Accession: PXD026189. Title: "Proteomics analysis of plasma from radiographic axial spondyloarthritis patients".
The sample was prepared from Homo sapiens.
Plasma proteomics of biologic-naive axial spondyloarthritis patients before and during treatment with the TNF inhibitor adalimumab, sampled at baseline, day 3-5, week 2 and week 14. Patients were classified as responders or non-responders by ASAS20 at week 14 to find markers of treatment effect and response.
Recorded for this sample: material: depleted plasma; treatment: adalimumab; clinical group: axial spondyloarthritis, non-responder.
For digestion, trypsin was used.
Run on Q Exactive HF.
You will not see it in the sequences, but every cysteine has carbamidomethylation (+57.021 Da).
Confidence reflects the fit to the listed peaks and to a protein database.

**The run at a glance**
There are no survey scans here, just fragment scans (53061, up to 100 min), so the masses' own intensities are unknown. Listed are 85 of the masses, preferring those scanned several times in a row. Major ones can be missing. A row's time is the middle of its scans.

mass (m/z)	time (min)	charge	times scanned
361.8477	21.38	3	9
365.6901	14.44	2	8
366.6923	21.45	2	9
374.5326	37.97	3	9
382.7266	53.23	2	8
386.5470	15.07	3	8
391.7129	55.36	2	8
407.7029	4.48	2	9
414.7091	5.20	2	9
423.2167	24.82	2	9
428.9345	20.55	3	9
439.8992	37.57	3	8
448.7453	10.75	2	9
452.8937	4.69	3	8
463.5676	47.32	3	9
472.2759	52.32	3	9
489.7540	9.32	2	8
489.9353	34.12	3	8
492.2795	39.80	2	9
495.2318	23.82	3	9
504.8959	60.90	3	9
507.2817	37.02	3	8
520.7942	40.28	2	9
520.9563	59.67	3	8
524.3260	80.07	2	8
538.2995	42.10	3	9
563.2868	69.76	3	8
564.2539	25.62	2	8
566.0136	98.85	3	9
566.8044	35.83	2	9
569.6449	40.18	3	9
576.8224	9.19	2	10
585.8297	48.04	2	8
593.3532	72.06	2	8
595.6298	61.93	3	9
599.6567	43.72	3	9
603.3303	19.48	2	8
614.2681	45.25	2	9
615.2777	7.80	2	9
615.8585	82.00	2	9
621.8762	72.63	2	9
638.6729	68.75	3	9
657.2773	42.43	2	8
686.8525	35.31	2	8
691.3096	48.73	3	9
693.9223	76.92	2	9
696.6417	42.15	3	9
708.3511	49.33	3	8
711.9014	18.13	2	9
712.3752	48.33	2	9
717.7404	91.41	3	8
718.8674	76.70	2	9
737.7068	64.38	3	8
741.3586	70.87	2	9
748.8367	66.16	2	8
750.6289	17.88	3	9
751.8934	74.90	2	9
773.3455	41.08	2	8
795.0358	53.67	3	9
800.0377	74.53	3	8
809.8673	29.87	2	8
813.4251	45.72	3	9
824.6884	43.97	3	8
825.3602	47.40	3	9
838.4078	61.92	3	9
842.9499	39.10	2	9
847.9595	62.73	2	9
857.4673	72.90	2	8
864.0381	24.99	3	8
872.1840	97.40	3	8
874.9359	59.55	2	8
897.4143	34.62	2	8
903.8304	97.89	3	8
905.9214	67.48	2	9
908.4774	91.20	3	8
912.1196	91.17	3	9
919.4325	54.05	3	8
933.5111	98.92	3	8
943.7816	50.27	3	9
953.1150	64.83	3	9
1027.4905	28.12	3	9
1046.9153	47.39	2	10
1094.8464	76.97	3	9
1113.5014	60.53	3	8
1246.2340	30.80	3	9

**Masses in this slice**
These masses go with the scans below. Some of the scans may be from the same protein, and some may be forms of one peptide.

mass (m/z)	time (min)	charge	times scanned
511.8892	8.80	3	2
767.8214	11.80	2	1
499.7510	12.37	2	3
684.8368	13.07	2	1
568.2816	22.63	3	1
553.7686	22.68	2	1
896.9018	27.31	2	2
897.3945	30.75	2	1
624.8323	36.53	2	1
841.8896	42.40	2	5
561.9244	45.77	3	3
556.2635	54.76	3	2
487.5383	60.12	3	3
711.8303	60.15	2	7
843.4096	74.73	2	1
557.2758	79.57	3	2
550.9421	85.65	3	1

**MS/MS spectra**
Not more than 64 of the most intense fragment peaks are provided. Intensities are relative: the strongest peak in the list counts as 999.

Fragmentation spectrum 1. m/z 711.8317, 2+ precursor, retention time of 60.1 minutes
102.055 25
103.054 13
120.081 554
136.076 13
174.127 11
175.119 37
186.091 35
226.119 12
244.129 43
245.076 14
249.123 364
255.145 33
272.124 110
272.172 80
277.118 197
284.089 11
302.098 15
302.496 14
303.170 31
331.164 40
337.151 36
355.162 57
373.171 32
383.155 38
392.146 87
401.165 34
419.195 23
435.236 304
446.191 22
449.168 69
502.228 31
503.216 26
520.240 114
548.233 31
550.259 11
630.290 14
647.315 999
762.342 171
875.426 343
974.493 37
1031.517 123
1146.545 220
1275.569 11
Ranked matches:
#1 FEDGVLDPDYPR 99%
Peaks accounted for: immonium E at 102.055, immonium F at 120.081, immonium Y at 136.076, y1 at 175.119, ED internal at 245.076, a2 at 249.123, y2-NH3 at 255.145, DGV internal at 272.124, y2 at 272.172, b2 at 277.118, EDG-H2O internal at 284.089, EDG internal at 302.098, b3 at 392.146, EDGV internal at 401.165, y3 at 435.236, b4 at 449.168, a5 at 520.240, b5 at 548.233, y4 at 550.259, y5-NH3 at 630.290, y5 at 647.315, y6 at 762.342, y7 at 875.426, y8 at 974.493, y9 at 1031.517, y10 at 1146.545

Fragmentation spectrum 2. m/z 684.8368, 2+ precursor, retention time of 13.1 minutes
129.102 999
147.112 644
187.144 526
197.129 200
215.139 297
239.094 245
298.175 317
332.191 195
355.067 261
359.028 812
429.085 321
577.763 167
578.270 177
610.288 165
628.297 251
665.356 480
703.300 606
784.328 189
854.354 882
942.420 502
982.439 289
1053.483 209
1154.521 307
Ranked matches:
#1 ITTAKEN[+0.9840]YDNAK 95%
Peaks accounted for: y1-H2O at 129.102, y1 at 147.112, a2 at 187.144, b2-H2O at 197.129, b2 at 215.139, b3-H2O at 298.175, y3 at 332.191, y10²⁺ at 577.763, y10²⁺ iso1 at 578.270, y5 at 610.288, y11²⁺ at 628.297, y7 at 854.354, y8 at 982.439, y9 at 1053.483, y10 at 1154.521

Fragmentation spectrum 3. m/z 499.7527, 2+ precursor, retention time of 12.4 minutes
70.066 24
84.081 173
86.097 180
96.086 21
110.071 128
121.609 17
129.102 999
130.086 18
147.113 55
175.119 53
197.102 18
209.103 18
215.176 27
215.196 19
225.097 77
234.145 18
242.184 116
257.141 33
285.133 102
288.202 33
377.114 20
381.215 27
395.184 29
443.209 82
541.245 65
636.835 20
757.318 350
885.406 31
Ranked matches:
#1 LKSECFSK 99%
Peaks accounted for: immonium K-NH3 at 84.081, immonium L/I at 86.097, y1-H2O at 129.102, y1-NH3 at 130.086, y1 at 147.113, y2 at 234.145, b2 at 242.184, SEC internal at 377.114, y3 at 381.215, y7²⁺ at 443.209, y4 at 541.245, y6 at 757.318, y7 at 885.406

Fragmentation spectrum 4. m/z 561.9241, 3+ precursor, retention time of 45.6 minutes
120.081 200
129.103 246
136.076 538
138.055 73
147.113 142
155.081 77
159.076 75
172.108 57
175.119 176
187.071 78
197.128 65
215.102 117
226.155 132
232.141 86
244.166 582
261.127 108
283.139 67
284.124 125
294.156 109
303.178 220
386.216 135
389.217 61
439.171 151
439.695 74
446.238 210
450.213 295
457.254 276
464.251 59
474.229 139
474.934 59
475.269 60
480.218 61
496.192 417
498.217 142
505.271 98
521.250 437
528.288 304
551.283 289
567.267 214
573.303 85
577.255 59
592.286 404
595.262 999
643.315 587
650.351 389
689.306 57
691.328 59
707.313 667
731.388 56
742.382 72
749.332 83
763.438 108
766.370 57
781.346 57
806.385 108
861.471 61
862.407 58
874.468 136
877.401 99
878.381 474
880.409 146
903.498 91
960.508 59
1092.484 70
Ranked matches:
#1 DWHGVPGQ[+0.9840]VDAAM[+15.9949]AGR 95%
Peaks accounted for: PG internal at 155.081, GQ[+0.9840]-CO internal at 159.076, y1 at 175.119, GQ[+0.9840] internal at 187.071, VP internal at 197.128, VD internal at 215.102, y2 at 232.141, y5²⁺ at 261.127, PGQ[+0.9840] internal at 284.124, HGV internal at 294.156, y3 at 303.178, y4-CH4SO at 386.216, b3 at 439.171, b8²⁺ at 439.695, y4 at 450.213, y5-CH4SO at 457.254, b9-H2O²⁺ at 480.218, b4 at 496.192, PGQ[+0.9840]VD internal at 498.217, y5 at 521.250, y6-CH4SO at 528.288, a5 at 567.267, b5-H2O at 577.255, y6 at 592.286, b5 at 595.262, y7-CH4SO at 643.315, y7-H2O at 689.306, y7 at 707.313, y8-CH4SO at 742.382, b7 at 749.332, y8 at 806.385, b8 at 878.381, b10 at 1092.484

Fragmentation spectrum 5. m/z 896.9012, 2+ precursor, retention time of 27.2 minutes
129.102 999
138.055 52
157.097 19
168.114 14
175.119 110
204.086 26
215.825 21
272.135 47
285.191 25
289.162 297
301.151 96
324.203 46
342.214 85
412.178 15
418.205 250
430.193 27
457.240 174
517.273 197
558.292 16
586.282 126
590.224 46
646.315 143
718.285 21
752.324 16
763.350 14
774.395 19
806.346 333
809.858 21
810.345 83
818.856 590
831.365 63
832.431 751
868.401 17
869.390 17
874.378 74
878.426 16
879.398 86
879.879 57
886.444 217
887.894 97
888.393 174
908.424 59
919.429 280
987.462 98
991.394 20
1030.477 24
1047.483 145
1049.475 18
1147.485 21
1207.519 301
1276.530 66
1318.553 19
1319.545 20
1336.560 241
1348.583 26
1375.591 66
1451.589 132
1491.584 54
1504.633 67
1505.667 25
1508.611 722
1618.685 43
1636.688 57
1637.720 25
Ranked matches:
#1 GVKGDECQLCEVENR 99%
Peaks accounted for: a2 at 129.102, b2 at 157.097, y1 at 175.119, y2-NH3 at 272.135, b3 at 285.191, y2 at 289.162, KGD internal at 301.151, b4-H2O at 324.203, b4 at 342.214, y3 at 418.205, KGDE internal at 430.193, b5 at 457.240, y4 at 517.273, a6 at 558.292, b6 at 586.282, y5 at 646.315, y6 at 806.346, y13-NH3²⁺ at 810.345, y13²⁺ at 818.856, b8 at 874.378, precursor-H2O²⁺ at 887.894, precursor-NH3²⁺ at 888.393, y7 at 919.429, b9 at 987.462, y8 at 1047.483, b10 at 1147.485, y9 at 1207.519, b11 at 1276.530, y10-H2O at 1318.553, y10-NH3 at 1319.545, y10 at 1336.560, b12 at 1375.591, y11 at 1451.589, y12-NH3 at 1491.584, b13 at 1504.633, y12 at 1508.611, b14 at 1618.685

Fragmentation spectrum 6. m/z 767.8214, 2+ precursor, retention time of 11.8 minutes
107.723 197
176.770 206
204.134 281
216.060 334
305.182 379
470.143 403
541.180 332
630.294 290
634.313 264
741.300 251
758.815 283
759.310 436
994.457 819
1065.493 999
Ranked matches:
#1 CN[+0.9840]GHASLCNTNTGK 98%
Peaks accounted for: y2 at 204.134, y3 at 305.182, b4 at 470.143, b5 at 541.180, y12²⁺ at 630.294, y6 at 634.313, b7 at 741.300, precursor-H2O²⁺ at 758.815, precursor-NH3²⁺ at 759.310, y9 at 994.457, y10 at 1065.493

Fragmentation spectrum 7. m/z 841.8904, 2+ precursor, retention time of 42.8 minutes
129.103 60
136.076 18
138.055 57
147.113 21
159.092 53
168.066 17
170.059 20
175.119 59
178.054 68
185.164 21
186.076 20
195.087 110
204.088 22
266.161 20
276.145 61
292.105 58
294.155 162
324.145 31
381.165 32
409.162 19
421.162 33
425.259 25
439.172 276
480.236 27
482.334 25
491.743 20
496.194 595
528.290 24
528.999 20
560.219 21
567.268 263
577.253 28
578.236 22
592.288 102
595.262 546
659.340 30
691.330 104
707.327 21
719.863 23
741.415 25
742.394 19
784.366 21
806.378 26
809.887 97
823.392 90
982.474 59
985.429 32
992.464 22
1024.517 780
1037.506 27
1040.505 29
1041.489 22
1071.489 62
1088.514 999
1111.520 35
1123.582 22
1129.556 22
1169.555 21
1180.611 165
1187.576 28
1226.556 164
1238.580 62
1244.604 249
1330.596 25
Compared with scan 4, the neutral mass is about 0.98 Da lighter. The peaks in common include scan 4's b3, b4, b5, y1, y6 and y8.
Ranked matches:
#1 DWHGVPGQVDAAM[+15.9949]AGR 99%
Peaks accounted for: immonium W at 159.092, y1 at 175.119, HG internal at 195.087, HGV internal at 294.155, WH internal at 324.145, WHG internal at 381.165, b3-H2O at 421.162, b3 at 439.172, WHGV internal at 480.236, b4 at 496.194, y6-CH4SO at 528.290, a5 at 567.268, b5-H2O at 577.253, y6 at 592.288, b5 at 595.262, y14-CH4SO²⁺ at 659.340, y14²⁺ at 691.330, y15²⁺ at 784.366, y8 at 806.378, precursor-CH4SO²⁺ at 809.887, y11-CH4SO at 1024.517, y11-NH3 at 1071.489, y11 at 1088.514, y12-CH4SO at 1123.582, y13-CH4SO at 1180.611, y12 at 1187.576, y13 at 1244.604

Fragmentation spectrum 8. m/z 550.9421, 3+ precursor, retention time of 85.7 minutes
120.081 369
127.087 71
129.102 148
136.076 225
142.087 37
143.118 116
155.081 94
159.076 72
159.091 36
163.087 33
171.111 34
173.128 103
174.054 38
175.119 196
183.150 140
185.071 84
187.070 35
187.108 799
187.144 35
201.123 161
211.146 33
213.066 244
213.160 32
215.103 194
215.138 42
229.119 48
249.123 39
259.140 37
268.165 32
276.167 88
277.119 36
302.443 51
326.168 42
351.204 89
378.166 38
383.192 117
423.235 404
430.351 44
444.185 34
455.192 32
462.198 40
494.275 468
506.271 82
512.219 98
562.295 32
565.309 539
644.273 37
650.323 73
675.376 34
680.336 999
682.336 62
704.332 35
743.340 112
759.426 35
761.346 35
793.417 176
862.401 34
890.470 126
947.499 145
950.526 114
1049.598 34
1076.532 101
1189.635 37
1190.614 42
Ranked matches:
#1 DVW[+3.9949]GIEGPIDAAFTR 90%
Peaks accounted for: immonium F at 120.081, GP-CO internal at 127.087, GI-CO internal at 143.118, GP internal at 155.081, EG-CO internal at 159.076, immonium W at 159.091, GI internal at 171.111, y1 at 175.119, PI-CO internal at 183.150, EG internal at 187.070, a2 at 187.108, ID-CO internal at 201.123, PI internal at 211.146, b2 at 215.103, ID internal at 229.119, FT internal at 249.123, y2-NH3 at 259.140, GPI internal at 268.165, y2 at 276.167, PID internal at 326.168, GPID internal at 383.192, y3 at 423.235, b4-H2O at 444.185, b4 at 462.198, y4 at 494.275, y5 at 565.309, y6 at 680.336, b6 at 704.332, b7-H2O at 743.340, b7 at 761.346, y7 at 793.417, y8 at 890.470, y9 at 947.499, y10 at 1076.532, y11 at 1189.635

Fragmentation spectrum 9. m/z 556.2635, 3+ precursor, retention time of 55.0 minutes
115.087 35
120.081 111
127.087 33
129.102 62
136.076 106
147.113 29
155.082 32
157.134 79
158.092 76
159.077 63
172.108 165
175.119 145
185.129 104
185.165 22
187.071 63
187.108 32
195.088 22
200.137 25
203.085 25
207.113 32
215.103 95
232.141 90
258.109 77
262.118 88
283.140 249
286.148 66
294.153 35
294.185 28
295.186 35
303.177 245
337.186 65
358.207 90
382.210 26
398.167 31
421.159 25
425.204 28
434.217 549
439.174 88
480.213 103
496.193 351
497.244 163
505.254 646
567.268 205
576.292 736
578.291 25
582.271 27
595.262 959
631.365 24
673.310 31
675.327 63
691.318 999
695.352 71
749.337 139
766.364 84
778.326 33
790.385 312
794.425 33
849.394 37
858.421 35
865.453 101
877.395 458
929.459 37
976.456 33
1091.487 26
Compared with scan 7, this peptide measures about 16.00 Da lighter. Shared peaks include that scan's b3, b4, b5 and y1. Shifted by that mass: scan 7's y6 to 576.292, y8 to 790.385.
Ranked matches:
#1 DWHGVPGQVDAAMAGR 99%
Peaks accounted for: PG-CO internal at 127.087, PG internal at 155.082, y1-NH3 at 158.092, DA-CO internal at 159.077, y1 at 175.119, DA internal at 187.071, VD-CO internal at 187.108, HG internal at 195.088, AM internal at 203.085, VD internal at 215.103, y2 at 232.141, DAA internal at 258.109, PGQ internal at 283.140, y3-NH3 at 286.148, y3 at 303.177, VPGQ internal at 382.210, b3-H2O at 421.159, y4 at 434.217, b3 at 439.174, b4 at 496.193, y5 at 505.254, a5 at 567.268, y6 at 576.292, b5 at 595.262, y7-H2O at 673.310, y7 at 691.318, b7 at 749.337, y8 at 790.385, a8 at 849.394, b8 at 877.395, b9 at 976.456, b10 at 1091.487

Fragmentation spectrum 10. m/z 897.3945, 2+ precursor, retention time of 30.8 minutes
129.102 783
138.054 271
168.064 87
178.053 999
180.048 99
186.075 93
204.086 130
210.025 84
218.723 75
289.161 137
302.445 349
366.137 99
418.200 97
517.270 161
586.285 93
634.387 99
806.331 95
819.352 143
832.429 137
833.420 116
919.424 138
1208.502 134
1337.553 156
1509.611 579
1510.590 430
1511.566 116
Against scan 5, the neutral mass is about 0.99 Da heavier. Recurring here: scan 5's b6, y2, y3, y4, y6 and y7. Moved by the same mass, divided by the ion's charge: that scan's y9 to 1208.502, y10 to 1337.553, y12 to 1509.611, y13²⁺ to 819.352.
Ranked matches:
#1 GVKGDECQ[+0.9840]LCEVENR 99%
Peaks accounted for: a2 at 129.102, y2 at 289.161, y3 at 418.200, y4 at 517.270, b6 at 586.285, y6 at 806.331, y13²⁺ at 819.352, y7 at 919.424, y9 at 1208.502, y10 at 1337.553, y12 at 1509.611

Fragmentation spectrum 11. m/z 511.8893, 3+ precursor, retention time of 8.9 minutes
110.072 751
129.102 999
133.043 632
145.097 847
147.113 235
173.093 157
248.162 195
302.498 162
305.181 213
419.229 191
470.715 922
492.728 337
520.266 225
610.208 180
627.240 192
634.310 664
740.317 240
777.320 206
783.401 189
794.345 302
Compared with scan 6, the neutral mass is about 0.98 Da lighter. Shared peaks include scan 6's y3 and y6. Shifted by that mass: that scan's b7 to 740.317.
Ranked matches:
#1 CNGHASLCNTNTGK 99%
Peaks accounted for: immonium H at 110.072, y1-H2O at 129.102, a1 at 133.043, y1 at 147.113, y3 at 305.181, y4 at 419.229, y5 at 520.266, b6-NH3 at 610.208, b6 at 627.240, y6 at 634.310, b7 at 740.317, y7-NH3 at 777.320, y7 at 794.345

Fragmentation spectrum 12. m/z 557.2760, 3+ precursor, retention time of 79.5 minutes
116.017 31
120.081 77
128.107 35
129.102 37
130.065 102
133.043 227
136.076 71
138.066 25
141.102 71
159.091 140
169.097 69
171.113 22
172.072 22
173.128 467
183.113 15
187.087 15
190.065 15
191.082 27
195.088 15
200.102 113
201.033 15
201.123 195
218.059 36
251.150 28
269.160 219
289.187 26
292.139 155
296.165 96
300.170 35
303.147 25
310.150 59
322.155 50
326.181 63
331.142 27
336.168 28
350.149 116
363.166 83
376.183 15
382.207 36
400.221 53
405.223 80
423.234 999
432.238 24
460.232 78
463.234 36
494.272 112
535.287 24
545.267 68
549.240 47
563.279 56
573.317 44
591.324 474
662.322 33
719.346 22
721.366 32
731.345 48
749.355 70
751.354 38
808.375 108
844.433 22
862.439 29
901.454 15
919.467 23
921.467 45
Ranked matches:
#1 SIAQYWLGCPAPGHL 99%
Peaks accounted for: immonium C(cam) at 133.043, immonium Y at 136.076, PA-CO internal at 141.102, immonium W at 159.091, PA internal at 169.097, LG internal at 171.113, a2 at 173.128, b2-H2O at 183.113, GC-CO internal at 190.065, GH internal at 195.088, AQ internal at 200.102, b2 at 201.123, GC internal at 218.059, y2-H2O at 251.150, y2 at 269.160, PGH internal at 292.139, y6²⁺ at 296.165, WL internal at 300.170, YW-CO internal at 322.155, y3 at 326.181, LGC internal at 331.142, YW internal at 350.149, AQY internal at 363.166, y7²⁺ at 376.183, b4-H2O at 382.207, b4 at 400.221, y4-H2O at 405.223, y4 at 423.234, PAPGH internal at 460.232, YWL internal at 463.234, y5 at 494.272, a5 at 535.287, b5-H2O at 545.267, b5 at 563.279, y6 at 591.324, a6 at 721.366, b6-H2O at 731.345, b6 at 749.355, y7 at 751.354, y8 at 808.375, b7-H2O at 844.433, b7 at 862.439, b8-H2O at 901.454, b8 at 919.467, y9 at 921.467

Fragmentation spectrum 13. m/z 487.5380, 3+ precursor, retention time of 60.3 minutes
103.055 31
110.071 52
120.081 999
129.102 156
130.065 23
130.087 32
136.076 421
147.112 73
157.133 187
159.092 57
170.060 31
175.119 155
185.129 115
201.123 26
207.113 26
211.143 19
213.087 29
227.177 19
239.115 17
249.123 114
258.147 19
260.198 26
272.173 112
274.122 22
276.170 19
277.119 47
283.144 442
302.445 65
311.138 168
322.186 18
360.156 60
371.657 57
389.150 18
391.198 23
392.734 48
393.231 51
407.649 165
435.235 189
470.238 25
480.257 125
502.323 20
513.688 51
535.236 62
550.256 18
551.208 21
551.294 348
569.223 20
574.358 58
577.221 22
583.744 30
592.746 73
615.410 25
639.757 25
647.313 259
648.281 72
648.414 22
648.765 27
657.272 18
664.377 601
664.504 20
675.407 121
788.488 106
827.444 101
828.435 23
Compared with scan 1, this peptide measures about 37.94 Da heavier. Recurring here: that scan's b2, y1, y2, y3, y4 and y5.
Ranked matches:
#1 FEDGVLDPDYPR plus a calcium ion in place of two protons (+37.947 Da), site not determined 90%
Peaks accounted for: immonium F at 120.081, immonium Y at 136.076, y1 at 175.119, a2 at 249.123, y2 at 272.173, b2 at 277.119, y3 at 435.235, y9²⁺ at 535.236, y4 at 550.256, y10-H2O²⁺ at 583.744, y10²⁺ at 592.746, y5 at 647.313, y11-NH3²⁺ at 648.765, y11²⁺ at 657.272

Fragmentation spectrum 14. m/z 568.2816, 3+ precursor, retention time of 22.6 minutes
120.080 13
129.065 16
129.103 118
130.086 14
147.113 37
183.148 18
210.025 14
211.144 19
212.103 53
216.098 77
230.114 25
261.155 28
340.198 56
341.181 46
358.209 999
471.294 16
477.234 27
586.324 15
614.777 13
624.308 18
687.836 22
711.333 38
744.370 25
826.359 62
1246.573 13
Ranked matches:
#1 TNIKEYKDSFSNEK 99%
Peaks accounted for: immonium F at 120.080, y1-H2O at 129.103, y1-NH3 at 130.086, y1 at 147.113, b2 at 216.098, y4-H2O²⁺ at 230.114, y4 at 477.234, b5 at 586.324, y10-H2O²⁺ at 614.777, y5 at 624.308, y11²⁺ at 687.836, y6 at 711.333, y12²⁺ at 744.370, y7 at 826.359, y10 at 1246.573

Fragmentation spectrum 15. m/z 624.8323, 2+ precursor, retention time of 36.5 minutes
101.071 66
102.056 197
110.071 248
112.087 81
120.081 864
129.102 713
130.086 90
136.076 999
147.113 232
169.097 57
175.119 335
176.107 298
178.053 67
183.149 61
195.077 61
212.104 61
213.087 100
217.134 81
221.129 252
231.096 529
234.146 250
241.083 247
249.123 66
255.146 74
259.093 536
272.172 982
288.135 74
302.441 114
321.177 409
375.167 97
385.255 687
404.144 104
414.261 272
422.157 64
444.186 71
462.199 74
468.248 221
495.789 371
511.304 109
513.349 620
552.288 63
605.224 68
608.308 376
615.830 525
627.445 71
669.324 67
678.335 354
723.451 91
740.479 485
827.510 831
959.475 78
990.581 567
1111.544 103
Ranked matches:
#1 EEYSNLKLPR 99%
Peaks accounted for: a1 at 102.056, immonium R-NH3 at 112.087, immonium Y at 136.076, y1 at 175.119, a2 at 231.096, b2-H2O at 241.083, y2-NH3 at 255.146, b2 at 259.093, y2 at 272.172, y3 at 385.255, b3-H2O at 404.144, y7²⁺ at 414.261, b3 at 422.157, y8²⁺ at 495.789, y4 at 513.349, b5-H2O at 605.224, precursor-H2O²⁺ at 615.830, y6-NH3 at 723.451, y6 at 740.479, y7 at 827.510, b8-H2O at 959.475, y8 at 990.581

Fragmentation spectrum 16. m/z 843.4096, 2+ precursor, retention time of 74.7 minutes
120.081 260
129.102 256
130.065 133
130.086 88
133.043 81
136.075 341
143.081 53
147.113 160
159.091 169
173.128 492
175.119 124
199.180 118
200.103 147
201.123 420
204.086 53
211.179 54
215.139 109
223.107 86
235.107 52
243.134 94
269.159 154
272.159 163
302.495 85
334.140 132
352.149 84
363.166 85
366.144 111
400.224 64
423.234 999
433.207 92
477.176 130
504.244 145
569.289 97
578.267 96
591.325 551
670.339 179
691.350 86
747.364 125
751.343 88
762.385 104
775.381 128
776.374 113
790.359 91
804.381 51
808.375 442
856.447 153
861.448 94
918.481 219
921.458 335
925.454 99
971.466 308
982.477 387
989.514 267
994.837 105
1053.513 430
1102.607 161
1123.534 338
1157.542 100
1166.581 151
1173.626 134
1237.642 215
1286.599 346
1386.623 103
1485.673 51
Against scan 12, this peptide measures about 16.00 Da heavier. The peaks in common include scan 12's b2, b4, y2, y4, y6, y8 and y9.
Ranked matches:
#1 SIAQYW[+15.9949]LGCPAPGHL 90%
Peaks accounted for: immonium C(cam) at 133.043, immonium Y at 136.075, immonium W at 159.091, a2 at 173.128, AQ internal at 200.103, b2 at 201.123, y2 at 269.159, b3 at 272.159, AQY internal at 363.166, YW[+15.9949] internal at 366.144, b4 at 400.224, y4 at 423.234, y6 at 591.325, y8 at 808.375, y9 at 921.458, y10 at 1123.534, y11 at 1286.599, y13 at 1485.673

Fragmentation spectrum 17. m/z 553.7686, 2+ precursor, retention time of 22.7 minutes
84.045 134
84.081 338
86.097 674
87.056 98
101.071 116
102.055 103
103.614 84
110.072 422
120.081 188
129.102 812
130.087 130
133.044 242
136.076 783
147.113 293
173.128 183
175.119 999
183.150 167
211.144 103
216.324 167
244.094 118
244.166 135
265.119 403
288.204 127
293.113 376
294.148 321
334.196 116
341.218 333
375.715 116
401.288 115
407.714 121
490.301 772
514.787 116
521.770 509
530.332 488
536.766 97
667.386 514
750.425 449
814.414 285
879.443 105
Ranked matches:
#1 YEM[+15.9949]HELLR 99%
Peaks accounted for: immonium E-H2O at 84.045, immonium L/I at 86.097, immonium E at 102.055, immonium H at 110.072, immonium Y at 136.076, y1 at 175.119, a2 at 265.119, y2 at 288.204, b2 at 293.113, y5²⁺ at 334.196, y6-CH4SO²⁺ at 375.715, y3 at 401.288, y6²⁺ at 407.714, precursor-CH4SO²⁺ at 521.770, y4 at 530.332, y5 at 667.386, y6-CH4SO at 750.425, y6 at 814.414

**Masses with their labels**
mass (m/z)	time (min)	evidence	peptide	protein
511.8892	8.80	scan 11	CNGHASLCNTNTGK	ATRN
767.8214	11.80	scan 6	CN[+0.9840]GHASLCNTNTGK	ATRN
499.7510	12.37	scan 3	LKSECFSK	ATRN
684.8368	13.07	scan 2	ITTAKEN[+0.9840]YDNAK	ATRN
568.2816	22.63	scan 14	TNIKEYKDSFSNEK	ATRN
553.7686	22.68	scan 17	YEM[+15.9949]HELLR	SERPINA10
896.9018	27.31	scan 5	GVKGDECQLCEVENR	ATRN
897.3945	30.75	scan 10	GVKGDECQ[+0.9840]LCEVENR	ATRN
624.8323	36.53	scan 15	EEYSNLKLPR	ATRN
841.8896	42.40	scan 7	DWHGVPGQVDAAM[+15.9949]AGR	VTN
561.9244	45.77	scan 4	DWHGVPGQ[+0.9840]VDAAM[+15.9949]AGR	VTN
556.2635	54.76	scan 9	DWHGVPGQVDAAMAGR	VTN
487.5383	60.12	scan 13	FEDGVLDPDYPR, carrying a calcium ion in place of two protons (+37.947 Da) at an undetermined site	VTN
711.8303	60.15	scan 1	FEDGVLDPDYPR	VTN
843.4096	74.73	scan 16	SIAQYW[+15.9949]LGCPAPGHL	VTN
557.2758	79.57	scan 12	SIAQYWLGCPAPGHL	VTN
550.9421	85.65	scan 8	DVW[+3.9949]GIEGPIDAAFTR	VTN

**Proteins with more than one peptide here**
- Scans 1, 4, 7, 8, 9, 12, 13 and 16: 4 peptides of Vitronectin (VTN, P04004). These scans cover residues 198-212, 230-241, 338-353 and 464-478 of its 478 residues.
- Scans 2, 3, 5, 6, 10, 11, 14 and 15: 6 peptides of Attractin (ATRN, O75882). These scans cover residues 332-341, 689-696, 802-813, 1111-1124, 1131-1145 and 1229-1242 of its 1429 residues.